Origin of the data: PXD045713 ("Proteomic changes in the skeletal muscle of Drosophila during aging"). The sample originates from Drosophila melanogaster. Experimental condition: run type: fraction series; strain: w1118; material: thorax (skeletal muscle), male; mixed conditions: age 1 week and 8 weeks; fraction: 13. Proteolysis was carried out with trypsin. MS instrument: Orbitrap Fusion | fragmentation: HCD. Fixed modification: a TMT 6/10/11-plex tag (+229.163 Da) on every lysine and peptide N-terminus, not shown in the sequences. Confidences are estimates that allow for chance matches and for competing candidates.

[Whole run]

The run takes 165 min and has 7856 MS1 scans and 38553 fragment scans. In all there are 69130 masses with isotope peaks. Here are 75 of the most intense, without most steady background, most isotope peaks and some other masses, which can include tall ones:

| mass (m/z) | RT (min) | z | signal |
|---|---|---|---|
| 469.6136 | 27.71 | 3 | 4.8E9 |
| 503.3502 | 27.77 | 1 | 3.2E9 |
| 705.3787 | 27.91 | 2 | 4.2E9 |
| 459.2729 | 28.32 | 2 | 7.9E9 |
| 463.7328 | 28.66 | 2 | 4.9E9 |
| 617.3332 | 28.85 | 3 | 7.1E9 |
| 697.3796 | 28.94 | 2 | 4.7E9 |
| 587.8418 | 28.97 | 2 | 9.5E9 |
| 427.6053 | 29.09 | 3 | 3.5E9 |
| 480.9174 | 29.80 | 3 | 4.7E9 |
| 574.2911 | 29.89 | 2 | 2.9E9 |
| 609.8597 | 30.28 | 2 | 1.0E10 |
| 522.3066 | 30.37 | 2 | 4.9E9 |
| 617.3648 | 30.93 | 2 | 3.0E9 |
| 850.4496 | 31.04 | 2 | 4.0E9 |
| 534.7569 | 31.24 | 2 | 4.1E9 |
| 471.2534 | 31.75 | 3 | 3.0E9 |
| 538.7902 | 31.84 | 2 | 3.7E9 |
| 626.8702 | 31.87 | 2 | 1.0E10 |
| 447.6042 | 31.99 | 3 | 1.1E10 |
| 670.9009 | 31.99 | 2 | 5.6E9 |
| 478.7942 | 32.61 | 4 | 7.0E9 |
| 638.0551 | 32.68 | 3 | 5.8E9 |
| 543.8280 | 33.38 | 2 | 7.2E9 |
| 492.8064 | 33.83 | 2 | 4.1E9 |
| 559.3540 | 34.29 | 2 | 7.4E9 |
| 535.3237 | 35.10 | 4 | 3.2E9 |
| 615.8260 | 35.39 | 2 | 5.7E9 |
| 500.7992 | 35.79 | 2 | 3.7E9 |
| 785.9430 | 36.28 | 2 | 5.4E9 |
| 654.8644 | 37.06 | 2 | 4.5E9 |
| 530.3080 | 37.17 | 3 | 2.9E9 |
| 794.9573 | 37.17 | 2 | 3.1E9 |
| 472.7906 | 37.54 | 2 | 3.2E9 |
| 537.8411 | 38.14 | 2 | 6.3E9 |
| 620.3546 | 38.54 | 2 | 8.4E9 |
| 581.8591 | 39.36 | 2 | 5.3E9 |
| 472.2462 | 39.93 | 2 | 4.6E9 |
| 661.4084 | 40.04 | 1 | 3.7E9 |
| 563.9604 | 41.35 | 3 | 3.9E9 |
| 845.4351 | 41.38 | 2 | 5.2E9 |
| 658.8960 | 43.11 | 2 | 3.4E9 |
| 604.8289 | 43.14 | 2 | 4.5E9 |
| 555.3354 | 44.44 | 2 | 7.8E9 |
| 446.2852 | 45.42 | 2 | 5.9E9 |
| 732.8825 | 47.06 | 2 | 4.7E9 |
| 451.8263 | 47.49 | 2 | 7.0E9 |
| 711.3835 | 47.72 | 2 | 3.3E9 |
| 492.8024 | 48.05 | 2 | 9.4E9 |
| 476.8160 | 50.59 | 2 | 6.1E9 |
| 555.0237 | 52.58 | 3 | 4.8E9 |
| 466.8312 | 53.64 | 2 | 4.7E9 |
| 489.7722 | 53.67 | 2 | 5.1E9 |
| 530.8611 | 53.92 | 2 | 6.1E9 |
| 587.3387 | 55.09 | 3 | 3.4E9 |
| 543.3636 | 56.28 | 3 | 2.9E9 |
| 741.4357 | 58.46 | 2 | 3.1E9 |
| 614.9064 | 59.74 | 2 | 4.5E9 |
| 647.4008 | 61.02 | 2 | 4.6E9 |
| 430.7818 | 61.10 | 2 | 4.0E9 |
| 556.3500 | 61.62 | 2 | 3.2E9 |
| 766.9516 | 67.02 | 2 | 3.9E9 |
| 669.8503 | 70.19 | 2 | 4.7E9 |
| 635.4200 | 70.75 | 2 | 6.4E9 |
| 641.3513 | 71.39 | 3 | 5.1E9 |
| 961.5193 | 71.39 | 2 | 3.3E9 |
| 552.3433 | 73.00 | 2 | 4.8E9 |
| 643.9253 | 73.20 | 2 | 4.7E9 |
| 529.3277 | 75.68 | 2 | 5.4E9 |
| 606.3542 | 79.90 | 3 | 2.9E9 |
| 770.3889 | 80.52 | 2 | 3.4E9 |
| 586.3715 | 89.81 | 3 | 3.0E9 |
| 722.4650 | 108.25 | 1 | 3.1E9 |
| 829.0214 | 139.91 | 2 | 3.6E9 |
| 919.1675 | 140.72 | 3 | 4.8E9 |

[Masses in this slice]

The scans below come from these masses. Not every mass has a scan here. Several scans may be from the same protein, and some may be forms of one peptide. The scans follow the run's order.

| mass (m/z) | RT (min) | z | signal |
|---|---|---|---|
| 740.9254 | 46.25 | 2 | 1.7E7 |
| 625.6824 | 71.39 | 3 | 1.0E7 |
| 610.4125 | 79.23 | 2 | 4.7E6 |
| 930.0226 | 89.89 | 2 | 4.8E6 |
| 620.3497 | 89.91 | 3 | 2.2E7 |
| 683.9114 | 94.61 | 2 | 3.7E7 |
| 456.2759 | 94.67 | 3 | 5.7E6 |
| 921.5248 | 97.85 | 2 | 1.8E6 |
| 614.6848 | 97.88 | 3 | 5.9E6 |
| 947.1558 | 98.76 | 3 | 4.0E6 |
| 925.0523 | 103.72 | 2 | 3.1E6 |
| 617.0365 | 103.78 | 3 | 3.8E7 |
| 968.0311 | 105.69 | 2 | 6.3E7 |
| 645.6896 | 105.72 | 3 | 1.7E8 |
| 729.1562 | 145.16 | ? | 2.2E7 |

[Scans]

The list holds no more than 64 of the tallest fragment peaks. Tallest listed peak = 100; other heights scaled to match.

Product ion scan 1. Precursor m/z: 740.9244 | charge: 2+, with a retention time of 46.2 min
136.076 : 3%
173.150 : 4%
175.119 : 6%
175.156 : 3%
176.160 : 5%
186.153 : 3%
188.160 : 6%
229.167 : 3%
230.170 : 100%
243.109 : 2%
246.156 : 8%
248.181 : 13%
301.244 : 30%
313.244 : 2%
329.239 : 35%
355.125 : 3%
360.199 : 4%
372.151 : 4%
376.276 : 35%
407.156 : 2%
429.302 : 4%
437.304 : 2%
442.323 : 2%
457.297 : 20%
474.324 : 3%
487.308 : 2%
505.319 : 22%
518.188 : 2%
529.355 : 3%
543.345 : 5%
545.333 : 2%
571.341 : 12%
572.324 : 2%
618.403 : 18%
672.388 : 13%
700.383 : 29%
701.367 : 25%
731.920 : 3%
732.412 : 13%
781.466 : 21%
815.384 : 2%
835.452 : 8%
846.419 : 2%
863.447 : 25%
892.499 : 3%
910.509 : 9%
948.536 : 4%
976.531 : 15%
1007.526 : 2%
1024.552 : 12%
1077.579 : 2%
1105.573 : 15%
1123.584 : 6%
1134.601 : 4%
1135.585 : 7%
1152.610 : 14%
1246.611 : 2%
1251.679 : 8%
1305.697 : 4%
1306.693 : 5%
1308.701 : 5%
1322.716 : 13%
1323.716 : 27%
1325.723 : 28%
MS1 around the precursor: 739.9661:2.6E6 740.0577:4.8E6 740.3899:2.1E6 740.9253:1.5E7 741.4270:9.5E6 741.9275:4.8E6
Peak assignments: {"230.17": "whole tag", "376.28": "y1", "329.24": "b1", "301.24": "a1", "700.38": "b4", "863.45": "b5", "505.32": "y2", "781.47": "y4", "457.30": "b2", "618.40": "y3", "976.53": "b6", "1105.57": "b7", "1152.61": "y7", "672.39": "a4", "732.41": "prec-NH3^2+", "1024.55": "y6", "571.34": "b3", "910.51": "y5", "835.45": "a5", "1135.59": "y7-NH3", "543.35": "a3", "429.30": "a2", "1134.60": "y7-H2O", "948.54": "a6", "372.15": "internal QNE", "892.50": "y5-H2O", "731.92": "prec-H2O^2+", "136.08": "Y immonium", "1007.53": "y6-NH3", "487.31": "y2-H2O", "1077.58": "a7", "243.11": "internal QN", "407.16": "internal NEY", "846.42": "b5-NH3"}
Best hit: VQNEYLEK, probability 0.99

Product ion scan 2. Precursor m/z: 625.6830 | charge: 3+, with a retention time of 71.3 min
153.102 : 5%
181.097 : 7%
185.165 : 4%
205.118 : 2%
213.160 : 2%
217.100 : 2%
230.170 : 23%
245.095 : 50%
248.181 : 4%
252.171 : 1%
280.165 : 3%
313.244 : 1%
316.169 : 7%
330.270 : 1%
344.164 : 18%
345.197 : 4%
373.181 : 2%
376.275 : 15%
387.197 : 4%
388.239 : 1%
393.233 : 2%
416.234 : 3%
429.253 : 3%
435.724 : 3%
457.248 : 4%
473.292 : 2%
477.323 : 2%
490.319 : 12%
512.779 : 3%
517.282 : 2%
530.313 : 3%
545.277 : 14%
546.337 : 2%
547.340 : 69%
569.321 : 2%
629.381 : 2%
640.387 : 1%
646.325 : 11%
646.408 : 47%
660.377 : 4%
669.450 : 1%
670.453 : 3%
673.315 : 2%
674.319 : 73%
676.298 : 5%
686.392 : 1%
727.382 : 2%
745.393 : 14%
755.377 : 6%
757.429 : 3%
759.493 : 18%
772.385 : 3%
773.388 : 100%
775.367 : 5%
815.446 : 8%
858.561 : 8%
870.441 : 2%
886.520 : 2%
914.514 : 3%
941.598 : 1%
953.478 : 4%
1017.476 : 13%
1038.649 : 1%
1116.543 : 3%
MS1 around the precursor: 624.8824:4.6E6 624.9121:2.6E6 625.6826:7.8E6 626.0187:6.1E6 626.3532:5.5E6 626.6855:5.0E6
Peak assignments: {"773.39": "b5", "674.32": "b4", "547.34": "y3", "245.10": "internal PM[+15.9949]", "646.41": "y4", "230.17": "whole tag", "344.16": "internal VPM[+15.9949]", "759.49": "y5", "376.28": "y1", "745.39": "a5", "545.28": "b3", "1017.48": "b7", "490.32": "y2", "646.33": "a4", "858.56": "y6", "755.38": "b5-H2O", "953.48": "b7-CH4SO", "457.25": "internal PM[+15.9949]VL", "185.17": "internal VL-CO", "345.20": "b1", "416.23": "b2", "530.31": "y3-NH3", "1116.54": "b8", "517.28": "a3", "629.38": "y4-NH3", "870.44": "b6", "217.10": "internal PM[+15.9949]-CO", "213.16": "internal VL", "473.29": "y2-NH3", "941.60": "y7-CH4SO", "388.24": "a2", "1038.65": "y8-CH4SO"}
Best hit: DAEEVPM[+15.9949]VLVGNK, probability 0.99

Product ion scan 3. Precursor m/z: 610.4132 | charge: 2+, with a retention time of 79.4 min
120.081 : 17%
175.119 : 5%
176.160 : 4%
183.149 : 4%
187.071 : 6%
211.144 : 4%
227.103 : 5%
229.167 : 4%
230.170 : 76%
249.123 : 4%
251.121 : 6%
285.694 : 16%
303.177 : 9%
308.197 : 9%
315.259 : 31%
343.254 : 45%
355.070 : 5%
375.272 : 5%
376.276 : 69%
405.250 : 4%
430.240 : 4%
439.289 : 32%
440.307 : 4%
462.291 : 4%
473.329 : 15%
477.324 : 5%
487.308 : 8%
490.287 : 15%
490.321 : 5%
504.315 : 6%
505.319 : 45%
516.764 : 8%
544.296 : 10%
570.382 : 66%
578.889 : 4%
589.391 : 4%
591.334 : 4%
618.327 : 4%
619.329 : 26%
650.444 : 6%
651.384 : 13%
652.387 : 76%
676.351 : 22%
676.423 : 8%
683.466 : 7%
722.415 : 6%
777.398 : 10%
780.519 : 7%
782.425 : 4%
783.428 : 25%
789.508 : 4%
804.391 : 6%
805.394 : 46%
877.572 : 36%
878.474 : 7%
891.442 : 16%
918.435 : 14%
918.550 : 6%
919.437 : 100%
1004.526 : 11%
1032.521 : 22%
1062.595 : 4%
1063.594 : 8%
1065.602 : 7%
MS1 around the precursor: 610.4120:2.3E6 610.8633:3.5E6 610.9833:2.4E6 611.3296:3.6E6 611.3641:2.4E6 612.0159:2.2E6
Peak assignments: {"230.17": "whole tag", "376.28": "y1", "570.38": "y3", "343.25": "b1", "877.57": "y6", "439.29": "y6^2+", "315.26": "a1", "473.33": "y2", "308.20": "internal PPL", "683.47": "y4", "780.52": "y5", "650.44": "b4", "405.25": "internal PPLP", "440.31": "b2"}
Best hit: LPPLPPK, probability 0.55; or LPPIPPK, probability 0.40
These differ only by I and L, which have the same mass.

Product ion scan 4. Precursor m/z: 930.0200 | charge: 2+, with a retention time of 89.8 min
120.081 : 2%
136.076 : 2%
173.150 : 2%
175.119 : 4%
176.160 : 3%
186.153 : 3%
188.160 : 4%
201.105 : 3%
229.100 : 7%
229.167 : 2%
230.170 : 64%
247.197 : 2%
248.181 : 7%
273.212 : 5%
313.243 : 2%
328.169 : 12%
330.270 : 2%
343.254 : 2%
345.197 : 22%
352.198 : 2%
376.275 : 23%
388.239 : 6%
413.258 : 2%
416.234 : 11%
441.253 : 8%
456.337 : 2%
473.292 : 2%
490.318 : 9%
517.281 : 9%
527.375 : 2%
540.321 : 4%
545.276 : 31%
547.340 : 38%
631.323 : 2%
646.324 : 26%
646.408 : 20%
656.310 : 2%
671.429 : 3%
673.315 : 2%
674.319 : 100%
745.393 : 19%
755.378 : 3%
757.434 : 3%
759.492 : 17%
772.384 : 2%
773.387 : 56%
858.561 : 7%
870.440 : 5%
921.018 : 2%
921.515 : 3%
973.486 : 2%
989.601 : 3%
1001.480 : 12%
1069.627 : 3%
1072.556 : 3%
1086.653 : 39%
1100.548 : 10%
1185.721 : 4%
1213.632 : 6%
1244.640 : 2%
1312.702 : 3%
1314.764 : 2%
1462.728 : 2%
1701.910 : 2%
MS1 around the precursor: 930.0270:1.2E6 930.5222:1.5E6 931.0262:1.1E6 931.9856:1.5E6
Against scan 2, the neutral mass is about 16.00 Da lighter. Recurring here: scan 2's b5, b6, y1, y2, y3, y4, y5 and y6. Shifted by that mass: scan 2's b7 to 1001.48, b8 to 1100.55.
Peak assignments: {"674.32": "b4", "230.17": "whole tag", "773.39": "b5", "1086.65": "y8", "547.34": "y3", "545.28": "b3", "646.32": "a4", "376.28": "y1", "345.20": "b1", "646.41": "y4", "745.39": "a5", "759.49": "y5", "1001.48": "b7", "328.17": "internal VPM", "416.23": "b2", "1100.55": "b8", "517.28": "a3", "490.32": "y2", "441.25": "internal PMVL", "858.56": "y6", "229.10": "internal PM", "388.24": "a2", "1213.63": "b9", "870.44": "b6", "540.32": "internal PMVLV", "1185.72": "y9", "201.11": "internal PM-CO", "1069.63": "y8-NH3", "1072.56": "a8", "1312.70": "b10", "989.60": "y7", "921.52": "prec-NH3^2+", "755.38": "b5-H2O", "973.49": "a7", "921.02": "prec-H2O^2+", "473.29": "y2-NH3", "656.31": "b4-H2O", "1314.76": "y10"}
Best hit: DAEEVPMVLVGNK, probability 0.99

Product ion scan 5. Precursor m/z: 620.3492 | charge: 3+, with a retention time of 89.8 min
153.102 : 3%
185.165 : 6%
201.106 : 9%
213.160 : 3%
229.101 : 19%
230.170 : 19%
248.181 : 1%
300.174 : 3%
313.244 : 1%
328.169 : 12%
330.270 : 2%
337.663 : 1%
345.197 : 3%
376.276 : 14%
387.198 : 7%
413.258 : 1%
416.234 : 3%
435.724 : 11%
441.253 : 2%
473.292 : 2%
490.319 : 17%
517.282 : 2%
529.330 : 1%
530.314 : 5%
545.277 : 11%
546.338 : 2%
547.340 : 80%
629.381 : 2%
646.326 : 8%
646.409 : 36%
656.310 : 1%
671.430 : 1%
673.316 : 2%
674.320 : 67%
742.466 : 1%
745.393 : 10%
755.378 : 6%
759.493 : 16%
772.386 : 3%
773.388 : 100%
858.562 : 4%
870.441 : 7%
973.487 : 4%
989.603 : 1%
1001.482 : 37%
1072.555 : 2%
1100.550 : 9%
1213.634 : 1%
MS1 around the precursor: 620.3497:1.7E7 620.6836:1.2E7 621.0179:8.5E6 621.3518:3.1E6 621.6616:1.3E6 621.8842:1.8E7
The same neutral mass as scan 4, at another charge and at about the same time. Recurring here: scan 4's b9, y1, y2, y3, y4, y5, y6 and y7.
Peak assignments: {"773.39": "b5", "547.34": "y3", "674.32": "b4", "1001.48": "b7", "646.41": "y4", "230.17": "whole tag", "229.10": "internal PM", "490.32": "y2", "759.49": "y5", "376.28": "y1", "328.17": "internal VPM", "545.28": "b3", "745.39": "a5", "1100.55": "b8", "201.11": "internal PM-CO", "646.33": "a4", "870.44": "b6", "185.17": "internal VL-CO", "755.38": "b5-H2O", "530.31": "y3-NH3", "973.49": "a7", "858.56": "y6", "213.16": "internal VL", "416.23": "b2", "345.20": "b1", "473.29": "y2-NH3", "441.25": "internal PMVL", "517.28": "a3", "1072.56": "a8", "629.38": "y4-NH3", "656.31": "b4-H2O", "529.33": "y3-H2O", "1213.63": "b9", "742.47": "y5-NH3", "989.60": "y7"}
Best hit: DAEEVPMVLVGNK, probability 0.99

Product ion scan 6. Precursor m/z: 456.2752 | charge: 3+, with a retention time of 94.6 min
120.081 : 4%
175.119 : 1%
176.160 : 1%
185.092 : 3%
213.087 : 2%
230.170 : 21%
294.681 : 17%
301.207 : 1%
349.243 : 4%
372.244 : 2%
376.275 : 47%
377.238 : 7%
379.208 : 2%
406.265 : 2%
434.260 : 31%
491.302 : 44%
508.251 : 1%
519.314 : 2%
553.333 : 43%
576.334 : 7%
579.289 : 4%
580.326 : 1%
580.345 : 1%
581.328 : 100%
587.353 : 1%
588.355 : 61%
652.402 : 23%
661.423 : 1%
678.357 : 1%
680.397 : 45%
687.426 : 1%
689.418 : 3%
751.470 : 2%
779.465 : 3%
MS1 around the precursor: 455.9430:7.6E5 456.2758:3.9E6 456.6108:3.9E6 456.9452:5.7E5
Peak assignments: {"581.33": "b3", "588.36": "y3", "376.28": "y1", "680.40": "b4", "491.30": "y2", "553.33": "a3", "434.26": "b2", "652.40": "a4", "230.17": "whole tag", "294.68": "y3^2+", "377.24": "b1", "120.08": "F immonium", "349.24": "a1", "779.47": "b5", "185.09": "internal PD-CO", "751.47": "a5", "406.27": "a2", "213.09": "internal PD", "687.43": "y4"}
Best hit: FGFVVPDK, probability 0.99

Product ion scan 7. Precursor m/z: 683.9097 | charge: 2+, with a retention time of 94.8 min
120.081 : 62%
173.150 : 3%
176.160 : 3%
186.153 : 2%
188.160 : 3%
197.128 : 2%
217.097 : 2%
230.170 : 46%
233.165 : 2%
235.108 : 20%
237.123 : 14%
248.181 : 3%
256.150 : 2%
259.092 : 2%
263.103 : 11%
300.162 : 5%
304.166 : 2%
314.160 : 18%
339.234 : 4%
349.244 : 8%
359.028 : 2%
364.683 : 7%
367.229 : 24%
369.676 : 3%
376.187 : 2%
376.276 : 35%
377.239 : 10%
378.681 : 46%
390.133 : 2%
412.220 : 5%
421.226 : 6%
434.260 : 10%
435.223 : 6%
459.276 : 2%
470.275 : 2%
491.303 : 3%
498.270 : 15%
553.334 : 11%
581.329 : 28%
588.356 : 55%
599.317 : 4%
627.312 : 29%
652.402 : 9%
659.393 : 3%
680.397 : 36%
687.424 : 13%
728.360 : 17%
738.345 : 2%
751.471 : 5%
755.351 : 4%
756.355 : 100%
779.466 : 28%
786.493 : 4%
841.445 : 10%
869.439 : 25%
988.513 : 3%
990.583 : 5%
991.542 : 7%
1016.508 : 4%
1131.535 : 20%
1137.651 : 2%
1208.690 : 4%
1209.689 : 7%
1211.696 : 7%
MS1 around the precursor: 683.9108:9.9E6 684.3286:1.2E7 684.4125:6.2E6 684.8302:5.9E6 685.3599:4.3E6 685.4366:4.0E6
Same neutral mass as scan 6, in a different charge state and at about the same time. Shared peaks include scan 6's b2, b3, b4, b5, y1, y2, y3 and y4.
Peak assignments: {"120.08": "F immonium", "588.36": "y3", "230.17": "whole tag", "680.40": "b4", "376.28": "y1", "779.47": "b5", "581.33": "b3", "687.42": "y4", "553.33": "a3", "434.26": "b2", "377.24": "b1", "652.40": "a4", "349.24": "a1", "991.54": "b7", "990.58": "y7", "751.47": "a5", "786.49": "y5", "491.30": "y2", "304.17": "internal GFV"}
Best hit: FGFVVPDK, probability 0.99

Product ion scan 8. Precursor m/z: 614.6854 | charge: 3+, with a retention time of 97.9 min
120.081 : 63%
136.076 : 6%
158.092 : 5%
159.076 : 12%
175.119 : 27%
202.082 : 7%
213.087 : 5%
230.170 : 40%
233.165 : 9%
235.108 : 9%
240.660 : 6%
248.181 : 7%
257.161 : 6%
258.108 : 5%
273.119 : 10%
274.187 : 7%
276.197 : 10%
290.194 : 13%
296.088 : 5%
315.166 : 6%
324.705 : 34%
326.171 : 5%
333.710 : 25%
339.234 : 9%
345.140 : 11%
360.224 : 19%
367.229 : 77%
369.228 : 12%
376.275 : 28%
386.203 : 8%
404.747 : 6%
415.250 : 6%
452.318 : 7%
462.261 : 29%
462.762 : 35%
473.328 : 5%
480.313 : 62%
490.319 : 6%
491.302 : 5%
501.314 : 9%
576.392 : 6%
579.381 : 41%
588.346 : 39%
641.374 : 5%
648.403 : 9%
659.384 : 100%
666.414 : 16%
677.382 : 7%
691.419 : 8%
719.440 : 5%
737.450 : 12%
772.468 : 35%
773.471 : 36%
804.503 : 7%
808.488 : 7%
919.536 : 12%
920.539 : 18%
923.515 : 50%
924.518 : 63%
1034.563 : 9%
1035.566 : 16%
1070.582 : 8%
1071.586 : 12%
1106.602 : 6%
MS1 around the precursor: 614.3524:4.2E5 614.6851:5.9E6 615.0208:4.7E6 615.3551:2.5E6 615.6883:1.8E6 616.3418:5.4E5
Peak assignments: {"659.38": "y6", "367.23": "b1", "120.08": "F immonium", "480.31": "b2", "923.52": "b7", "579.38": "b3", "230.17": "whole tag", "588.35": "y5", "772.47": "y7", "324.71": "b4-H2O^2+", "462.26": "b7^2+", "175.12": "y1", "333.71": "b4^2+", "360.22": "b5-H2O^2+", "666.41": "b4", "290.19": "b3^2+", "369.23": "b5^2+", "919.54": "y8", "737.45": "b5", "159.08": "internal SA", "345.14": "internal SAAD", "273.12": "internal ASN", "339.23": "a1", "501.31": "y4", "648.40": "b4-H2O", "1034.56": "y9", "386.20": "internal IASN", "1070.58": "b8", "452.32": "a2", "808.49": "b6", "274.19": "y2", "202.08": "internal SN", "257.16": "y2-NH3", "404.75": "b6^2+", "315.17": "internal SNL", "240.66": "b2^2+", "641.37": "y6-H2O", "719.44": "b5-H2O", "258.11": "internal AAD", "158.09": "y1-NH3"}
Best hit: HIVSAADFIASNLVR, probability 0.99

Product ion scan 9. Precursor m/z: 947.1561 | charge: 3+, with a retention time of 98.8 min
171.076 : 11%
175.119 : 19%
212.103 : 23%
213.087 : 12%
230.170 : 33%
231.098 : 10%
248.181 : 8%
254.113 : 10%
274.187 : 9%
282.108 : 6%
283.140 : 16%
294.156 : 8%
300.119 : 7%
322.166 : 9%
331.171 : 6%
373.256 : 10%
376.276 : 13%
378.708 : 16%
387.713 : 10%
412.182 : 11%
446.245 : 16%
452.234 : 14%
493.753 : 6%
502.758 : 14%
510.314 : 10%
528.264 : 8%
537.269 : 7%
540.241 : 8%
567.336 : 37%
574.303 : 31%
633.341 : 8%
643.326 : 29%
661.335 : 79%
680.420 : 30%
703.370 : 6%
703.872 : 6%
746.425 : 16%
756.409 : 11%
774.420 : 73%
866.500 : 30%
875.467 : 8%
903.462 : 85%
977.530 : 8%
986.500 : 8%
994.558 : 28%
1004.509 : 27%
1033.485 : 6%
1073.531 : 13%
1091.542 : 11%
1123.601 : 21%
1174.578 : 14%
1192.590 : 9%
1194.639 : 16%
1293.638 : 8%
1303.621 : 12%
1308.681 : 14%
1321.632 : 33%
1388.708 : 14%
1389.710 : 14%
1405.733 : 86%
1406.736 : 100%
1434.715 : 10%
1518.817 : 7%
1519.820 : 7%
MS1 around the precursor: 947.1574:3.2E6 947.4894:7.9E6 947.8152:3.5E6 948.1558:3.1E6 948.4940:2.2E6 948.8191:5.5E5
Peak assignments: {"1406.74": "y12 isotope", "1405.73": "y12", "903.46": "b6", "661.34": "b4", "774.42": "b5", "567.34": "y5", "230.17": "whole tag", "1321.63": "b10", "574.30": "b3", "680.42": "y6", "866.50": "y7", "643.33": "b4-H2O", "994.56": "y8", "1004.51": "b7", "212.10": "internal PN", "1123.60": "y9", "175.12": "y1", "746.43": "a5", "283.14": "internal PNA", "1194.64": "y10", "446.25": "b2", "1174.58": "b9-H2O", "1308.68": "y11", "1389.71": "y12-NH3 isotope", "1388.71": "y12-NH3", "1073.53": "b8-H2O", "213.09": "internal ET-H2O", "1303.62": "b10-H2O", "1091.54": "b8", "756.41": "b5-H2O", "412.18": "internal PNAE", "1434.72": "b11", "510.31": "y4", "373.26": "y3", "231.10": "internal ET", "274.19": "y2", "1192.59": "b9", "986.50": "b7-H2O", "977.53": "y8-NH3", "875.47": "a6", "540.24": "internal PNAEQ", "1293.64": "a10", "633.34": "a4", "294.16": "internal GHV", "1519.82": "y13 isotope", "1518.82": "y13", "703.87": "y12^2+ isotope", "703.37": "y12^2+"}
Best hit: SEQSIETSTELPNAEQWLGHVVR, probability 0.99

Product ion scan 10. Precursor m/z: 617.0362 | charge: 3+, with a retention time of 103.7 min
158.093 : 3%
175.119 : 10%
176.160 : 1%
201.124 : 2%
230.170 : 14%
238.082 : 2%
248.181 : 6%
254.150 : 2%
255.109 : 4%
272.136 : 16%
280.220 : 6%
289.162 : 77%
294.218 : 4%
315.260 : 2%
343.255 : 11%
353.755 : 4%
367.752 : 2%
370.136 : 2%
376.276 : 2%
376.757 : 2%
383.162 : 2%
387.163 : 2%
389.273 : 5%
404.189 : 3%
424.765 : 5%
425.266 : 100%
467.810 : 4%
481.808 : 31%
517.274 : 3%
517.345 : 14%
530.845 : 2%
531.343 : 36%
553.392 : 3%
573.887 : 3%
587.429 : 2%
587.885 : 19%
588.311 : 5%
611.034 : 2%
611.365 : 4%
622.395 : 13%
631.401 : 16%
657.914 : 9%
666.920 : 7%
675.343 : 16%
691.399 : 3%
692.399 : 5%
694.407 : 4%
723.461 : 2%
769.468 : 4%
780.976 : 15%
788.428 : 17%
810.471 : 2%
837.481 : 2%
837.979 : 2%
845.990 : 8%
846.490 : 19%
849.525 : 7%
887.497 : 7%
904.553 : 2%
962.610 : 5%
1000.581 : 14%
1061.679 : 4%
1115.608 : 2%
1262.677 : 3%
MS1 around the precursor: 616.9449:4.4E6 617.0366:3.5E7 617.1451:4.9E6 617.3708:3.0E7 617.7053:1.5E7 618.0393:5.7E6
Peak assignments: {"425.27": "b3^2+", "289.16": "y2", "531.34": "b5^2+", "481.81": "b4^2+", "587.89": "b6^2+", "788.43": "y7", "675.34": "y6", "272.14": "y2-NH3", "631.40": "b7^2+", "780.98": "b10^2+", "230.17": "whole tag", "1000.58": "y9", "622.40": "b7-H2O^2+", "175.12": "y1", "657.91": "b8-H2O^2+", "666.92": "b8^2+", "887.50": "y8", "849.53": "b3", "588.31": "y5", "962.61": "b4", "294.22": "b1^2+", "1061.68": "b5", "611.37": "prec-NH3^3+", "158.09": "y1-NH3", "404.19": "y3", "517.27": "y4", "1262.68": "y11", "611.03": "prec-H2O^3+", "367.75": "b2^2+", "1115.61": "y10", "387.16": "y3-NH3", "587.43": "b1", "723.46": "b9^2+", "201.12": "internal LS"}
Best hit: KFDLVLSALDNR, probability 0.99

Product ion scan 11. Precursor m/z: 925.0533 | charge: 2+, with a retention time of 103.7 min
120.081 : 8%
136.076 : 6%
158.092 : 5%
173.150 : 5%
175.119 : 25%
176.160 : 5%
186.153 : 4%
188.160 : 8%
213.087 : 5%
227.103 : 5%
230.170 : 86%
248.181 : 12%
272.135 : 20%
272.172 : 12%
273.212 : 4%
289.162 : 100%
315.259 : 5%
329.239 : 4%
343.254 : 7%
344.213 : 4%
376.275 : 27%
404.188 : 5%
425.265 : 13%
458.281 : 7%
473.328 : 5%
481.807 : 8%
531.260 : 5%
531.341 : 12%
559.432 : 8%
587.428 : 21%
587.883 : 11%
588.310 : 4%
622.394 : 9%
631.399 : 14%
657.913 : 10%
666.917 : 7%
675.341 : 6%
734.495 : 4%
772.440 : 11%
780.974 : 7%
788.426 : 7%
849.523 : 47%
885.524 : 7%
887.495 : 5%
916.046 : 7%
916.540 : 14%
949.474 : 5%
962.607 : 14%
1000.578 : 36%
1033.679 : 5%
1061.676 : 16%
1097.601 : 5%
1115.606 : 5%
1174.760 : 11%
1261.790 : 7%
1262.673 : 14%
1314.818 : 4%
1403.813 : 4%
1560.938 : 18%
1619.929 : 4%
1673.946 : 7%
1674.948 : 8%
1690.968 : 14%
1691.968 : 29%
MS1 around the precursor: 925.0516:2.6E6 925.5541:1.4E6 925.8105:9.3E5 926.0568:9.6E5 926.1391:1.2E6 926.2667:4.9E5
Same neutral mass as scan 10, in a different charge state and at about the same time. Shared peaks include that scan's y3, y5, y6, y7, y8, y9, y10 and y11.
Peak assignments: {"289.16": "y2", "230.17": "whole tag", "849.52": "b3", "1000.58": "y9", "175.12": "y1", "587.43": "b1", "272.14": "y2-NH3", "1560.94": "b10", "1061.68": "b5", "631.40": "b7^2+", "916.54": "prec-NH3^2+", "1262.67": "y11", "962.61": "b4", "1174.76": "b6", "587.88": "b6^2+", "657.91": "b8-H2O^2+", "622.39": "b7-H2O^2+", "120.08": "F immonium", "559.43": "a1", "1261.79": "b7", "916.05": "prec-H2O^2+", "788.43": "y7", "780.97": "b10^2+", "666.92": "b8^2+", "675.34": "y6", "1097.60": "y10-H2O", "1115.61": "y10", "158.09": "y1-NH3", "887.50": "y8", "1033.68": "a5", "404.19": "y3", "734.50": "b2", "1314.82": "b8-H2O", "588.31": "y5"}
Best hit: KFDLVLSALDNR, probability 0.99

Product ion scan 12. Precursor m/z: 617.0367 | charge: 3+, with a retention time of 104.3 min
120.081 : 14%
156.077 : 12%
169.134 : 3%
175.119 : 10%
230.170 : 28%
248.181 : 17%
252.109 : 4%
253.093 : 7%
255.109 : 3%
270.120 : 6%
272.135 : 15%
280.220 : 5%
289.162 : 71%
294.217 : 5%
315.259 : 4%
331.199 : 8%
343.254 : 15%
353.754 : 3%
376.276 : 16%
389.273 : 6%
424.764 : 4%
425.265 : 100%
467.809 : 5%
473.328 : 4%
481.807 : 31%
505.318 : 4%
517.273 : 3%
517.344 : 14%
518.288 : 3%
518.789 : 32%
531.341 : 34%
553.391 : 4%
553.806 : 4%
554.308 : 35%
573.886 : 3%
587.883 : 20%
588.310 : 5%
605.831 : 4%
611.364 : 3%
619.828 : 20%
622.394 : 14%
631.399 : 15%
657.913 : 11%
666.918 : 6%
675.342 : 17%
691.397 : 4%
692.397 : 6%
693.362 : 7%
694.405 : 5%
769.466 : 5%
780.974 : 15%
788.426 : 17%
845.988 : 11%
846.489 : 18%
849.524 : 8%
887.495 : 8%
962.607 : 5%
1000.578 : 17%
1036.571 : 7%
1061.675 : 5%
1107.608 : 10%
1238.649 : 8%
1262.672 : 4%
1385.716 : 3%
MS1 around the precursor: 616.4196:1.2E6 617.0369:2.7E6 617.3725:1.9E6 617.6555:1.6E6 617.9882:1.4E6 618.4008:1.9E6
The same precursor as scan 10. Recurring here: scan 10's y2, y4, y5, y6, y7, y8, y9 and y11.
Peak assignments: {"425.27": "b3^2+", "289.16": "y2", "531.34": "b5^2+", "481.81": "b4^2+", "230.17": "whole tag", "587.88": "b6^2+", "675.34": "y6", "1000.58": "y9", "788.43": "y7", "631.40": "b7^2+", "780.97": "b10^2+", "272.14": "y2-NH3", "120.08": "F immonium", "622.39": "b7-H2O^2+", "657.91": "b8-H2O^2+", "175.12": "y1", "887.50": "y8", "849.52": "b3", "666.92": "b8^2+", "962.61": "b4", "294.22": "b1^2+", "588.31": "y5", "1061.68": "b5", "1262.67": "y11", "611.36": "prec-NH3^3+", "517.27": "y4"}
Best hit: KFDLVLSALDNR, probability 0.99

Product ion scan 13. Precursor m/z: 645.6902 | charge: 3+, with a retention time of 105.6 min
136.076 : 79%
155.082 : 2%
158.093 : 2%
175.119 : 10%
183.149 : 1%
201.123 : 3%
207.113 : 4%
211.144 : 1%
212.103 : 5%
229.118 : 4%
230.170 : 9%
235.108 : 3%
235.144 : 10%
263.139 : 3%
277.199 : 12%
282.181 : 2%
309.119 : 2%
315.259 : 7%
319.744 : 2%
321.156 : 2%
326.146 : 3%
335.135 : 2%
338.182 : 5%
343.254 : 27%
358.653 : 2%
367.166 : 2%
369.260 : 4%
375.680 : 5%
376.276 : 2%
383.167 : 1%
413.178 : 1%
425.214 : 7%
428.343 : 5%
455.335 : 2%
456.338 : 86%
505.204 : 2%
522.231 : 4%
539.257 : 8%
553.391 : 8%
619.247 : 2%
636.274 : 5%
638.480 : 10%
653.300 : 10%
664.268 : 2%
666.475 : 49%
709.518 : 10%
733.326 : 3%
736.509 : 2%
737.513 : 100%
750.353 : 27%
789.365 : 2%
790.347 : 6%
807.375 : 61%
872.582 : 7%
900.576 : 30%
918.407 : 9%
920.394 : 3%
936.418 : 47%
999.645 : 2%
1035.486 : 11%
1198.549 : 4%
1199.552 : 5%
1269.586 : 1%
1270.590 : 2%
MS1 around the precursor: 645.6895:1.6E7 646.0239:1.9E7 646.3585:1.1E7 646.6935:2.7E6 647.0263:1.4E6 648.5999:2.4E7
Peak assignments: {"737.51": "b5", "456.34": "b2", "136.08": "Y immonium", "807.38": "y7", "666.48": "b4", "936.42": "y8", "900.58": "b6", "750.35": "y6", "343.25": "b1", "1035.49": "y9", "653.30": "y5", "175.12": "y1", "235.14": "internal YV-CO", "709.52": "a5", "638.48": "a4", "230.17": "whole tag", "918.41": "y8-H2O", "539.26": "y4", "553.39": "b3", "872.58": "a6", "315.26": "a1", "425.21": "y3", "790.35": "y7-NH3", "636.27": "y5-NH3", "428.34": "a2", "375.68": "y6^2+", "338.18": "y2", "212.10": "internal PN", "1199.55": "y10 isotope", "229.12": "internal VE", "207.11": "internal AY-CO", "522.23": "y4-NH3", "1198.55": "y10", "733.33": "y6-NH3", "201.12": "internal VE-CO", "235.11": "internal AY", "263.14": "internal YV", "326.15": "internal PNN", "321.16": "y2-NH3", "282.18": "internal PIA", "158.09": "y1-NH3", "999.65": "b7", "367.17": "y6-NH3^2+", "789.37": "y7-H2O", "155.08": "internal GP", "413.18": "internal PNNS", "1269.59": "y11", "211.14": "internal LP", "183.15": "internal LP-CO", "383.17": "internal GPNN"}
Best hit: LLPIAYVEGPNNSYR, probability 0.99

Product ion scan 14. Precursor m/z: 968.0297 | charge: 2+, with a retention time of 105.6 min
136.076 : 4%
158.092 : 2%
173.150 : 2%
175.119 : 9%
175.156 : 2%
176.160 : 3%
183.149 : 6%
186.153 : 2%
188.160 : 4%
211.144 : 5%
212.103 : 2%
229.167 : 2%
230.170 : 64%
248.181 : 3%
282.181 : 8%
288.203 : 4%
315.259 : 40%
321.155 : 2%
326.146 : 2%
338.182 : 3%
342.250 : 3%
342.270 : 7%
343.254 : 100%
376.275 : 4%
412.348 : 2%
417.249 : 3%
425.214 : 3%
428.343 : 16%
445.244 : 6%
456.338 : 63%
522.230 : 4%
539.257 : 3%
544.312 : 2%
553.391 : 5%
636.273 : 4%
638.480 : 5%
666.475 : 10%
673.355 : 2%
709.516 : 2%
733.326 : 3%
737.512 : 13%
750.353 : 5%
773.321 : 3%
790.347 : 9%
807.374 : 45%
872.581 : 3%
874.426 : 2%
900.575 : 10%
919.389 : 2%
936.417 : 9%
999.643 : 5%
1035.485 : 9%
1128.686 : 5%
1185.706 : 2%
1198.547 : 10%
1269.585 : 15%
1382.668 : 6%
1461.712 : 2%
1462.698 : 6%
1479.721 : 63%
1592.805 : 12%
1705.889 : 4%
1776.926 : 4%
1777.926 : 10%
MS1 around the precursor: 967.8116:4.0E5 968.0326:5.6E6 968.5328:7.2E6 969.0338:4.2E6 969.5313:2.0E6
Same neutral mass as scan 13, at another charge and at about the same time. Recurring here: that scan's y3, y4, y6, y7, y8, y9, y10 and y11.
Peak assignments: {"343.25": "b1", "230.17": "whole tag", "456.34": "b2", "1479.72": "y13", "807.37": "y7", "315.26": "a1", "428.34": "a2", "1269.59": "y11", "737.51": "b5", "1592.81": "y14", "1198.55": "y10", "666.48": "b4", "900.58": "b6", "175.12": "y1", "936.42": "y8", "1035.49": "y9", "790.35": "y7-NH3", "282.18": "internal PIA", "183.15": "internal LP-CO", "1382.67": "y12", "1462.70": "y13-NH3", "445.24": "internal PIAY", "638.48": "a4", "1128.69": "b8", "211.14": "internal LP", "750.35": "y6", "999.64": "b7", "553.39": "b3", "136.08": "Y immonium", "522.23": "y4-NH3", "636.27": "y5-NH3", "733.33": "y6-NH3", "338.18": "y2", "425.21": "y3", "539.26": "y4", "872.58": "a6", "544.31": "internal PIAYV", "1461.71": "y13-H2O", "1185.71": "b9", "158.09": "y1-NH3", "321.16": "y2-NH3", "919.39": "y8-NH3", "673.36": "internal PIAYVE", "212.10": "internal PN", "709.52": "a5", "326.15": "internal PNN"}
Best hit: LLPIAYVEGPNNSYR, probability 0.99

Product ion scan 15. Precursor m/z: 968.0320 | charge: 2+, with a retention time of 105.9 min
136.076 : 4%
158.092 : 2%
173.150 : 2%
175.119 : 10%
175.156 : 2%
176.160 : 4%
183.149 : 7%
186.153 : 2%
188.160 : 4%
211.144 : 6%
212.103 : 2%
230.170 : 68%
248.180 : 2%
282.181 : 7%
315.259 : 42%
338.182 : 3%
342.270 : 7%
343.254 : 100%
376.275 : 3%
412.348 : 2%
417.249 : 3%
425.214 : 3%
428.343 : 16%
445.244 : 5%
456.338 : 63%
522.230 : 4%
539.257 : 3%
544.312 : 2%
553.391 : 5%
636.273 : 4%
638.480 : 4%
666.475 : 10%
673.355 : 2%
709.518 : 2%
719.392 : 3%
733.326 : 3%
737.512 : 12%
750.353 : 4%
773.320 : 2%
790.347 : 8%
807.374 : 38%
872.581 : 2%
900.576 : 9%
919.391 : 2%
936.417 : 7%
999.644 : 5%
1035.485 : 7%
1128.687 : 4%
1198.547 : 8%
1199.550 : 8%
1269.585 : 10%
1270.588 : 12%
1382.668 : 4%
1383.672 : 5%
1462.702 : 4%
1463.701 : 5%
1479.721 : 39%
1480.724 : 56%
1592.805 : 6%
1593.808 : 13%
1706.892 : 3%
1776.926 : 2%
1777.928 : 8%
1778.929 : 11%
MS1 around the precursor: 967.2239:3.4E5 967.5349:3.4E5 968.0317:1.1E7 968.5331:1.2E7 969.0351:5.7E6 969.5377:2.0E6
The same neutral mass as scan 13, in a different charge state and at about the same time. Shared peaks include that scan's y3, y4, y6, y7, y8, y9, y10 and y11.
Peak assignments: {"343.25": "b1", "230.17": "whole tag", "456.34": "b2", "1480.72": "y13 isotope", "315.26": "a1", "1479.72": "y13", "807.37": "y7", "428.34": "a2", "737.51": "b5", "1270.59": "y11 isotope", "175.12": "y1", "1269.59": "y11", "666.48": "b4", "900.58": "b6", "1199.55": "y10 isotope", "790.35": "y7-NH3", "1198.55": "y10", "282.18": "internal PIA", "936.42": "y8", "183.15": "internal LP-CO", "1035.49": "y9", "1592.81": "y14", "211.14": "internal LP", "445.24": "internal PIAY", "1383.67": "y12 isotope", "999.64": "b7", "1463.70": "y13-NH3 isotope", "553.39": "b3", "1462.70": "y13-NH3", "136.08": "Y immonium", "750.35": "y6", "636.27": "y5-NH3", "522.23": "y4-NH3", "1128.69": "b8", "638.48": "a4", "1382.67": "y12", "338.18": "y2", "539.26": "y4", "425.21": "y3", "733.33": "y6-NH3", "212.10": "internal PN", "919.39": "y8-NH3", "673.36": "internal PIAYVE", "158.09": "y1-NH3", "544.31": "internal PIAYV", "709.52": "a5", "872.58": "a6"}
Best hit: LLPIAYVEGPNNSYR, probability 0.99

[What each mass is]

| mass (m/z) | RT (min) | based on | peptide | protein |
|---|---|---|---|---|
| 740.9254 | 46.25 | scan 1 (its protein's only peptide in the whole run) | VQNEYLEK | 18S rRNA aminocarboxypropyltransferase (Q9VFA0) (rests on one peptide) |
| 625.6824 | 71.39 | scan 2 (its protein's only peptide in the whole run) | DAEEVPM[+15.9949]VLVGNK | Ras85D (rests on one peptide) |
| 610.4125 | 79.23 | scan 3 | LPPLPPK (I or L uncertain) | dl |
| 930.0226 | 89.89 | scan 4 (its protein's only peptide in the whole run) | DAEEVPMVLVGNK | Ras85D (rests on one peptide) |
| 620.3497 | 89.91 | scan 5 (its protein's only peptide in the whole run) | DAEEVPMVLVGNK | Ras85D (rests on one peptide) |
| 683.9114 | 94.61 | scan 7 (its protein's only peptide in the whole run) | FGFVVPDK | LD31448p (Q9VHC8) (rests on one peptide) |
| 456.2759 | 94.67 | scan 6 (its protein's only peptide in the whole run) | FGFVVPDK | LD31448p (Q9VHC8) (rests on one peptide) |
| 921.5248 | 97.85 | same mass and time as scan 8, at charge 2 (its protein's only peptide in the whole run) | HIVSAADFIASNLVR | spartin (rests on one peptide) |
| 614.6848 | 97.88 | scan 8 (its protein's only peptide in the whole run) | HIVSAADFIASNLVR | spartin (rests on one peptide) |
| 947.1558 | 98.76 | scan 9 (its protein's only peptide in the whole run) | SEQSIETSTELPNAEQWLGHVVR | numb (rests on one peptide) |
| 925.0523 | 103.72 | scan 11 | KFDLVLSALDNR | Uba2 |
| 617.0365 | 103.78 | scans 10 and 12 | KFDLVLSALDNR | Uba2 |
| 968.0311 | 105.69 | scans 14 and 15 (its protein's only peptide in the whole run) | LLPIAYVEGPNNSYR | Nt5c (rests on one peptide) |
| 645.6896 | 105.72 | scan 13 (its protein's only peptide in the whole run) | LLPIAYVEGPNNSYR | Nt5c (rests on one peptide) |
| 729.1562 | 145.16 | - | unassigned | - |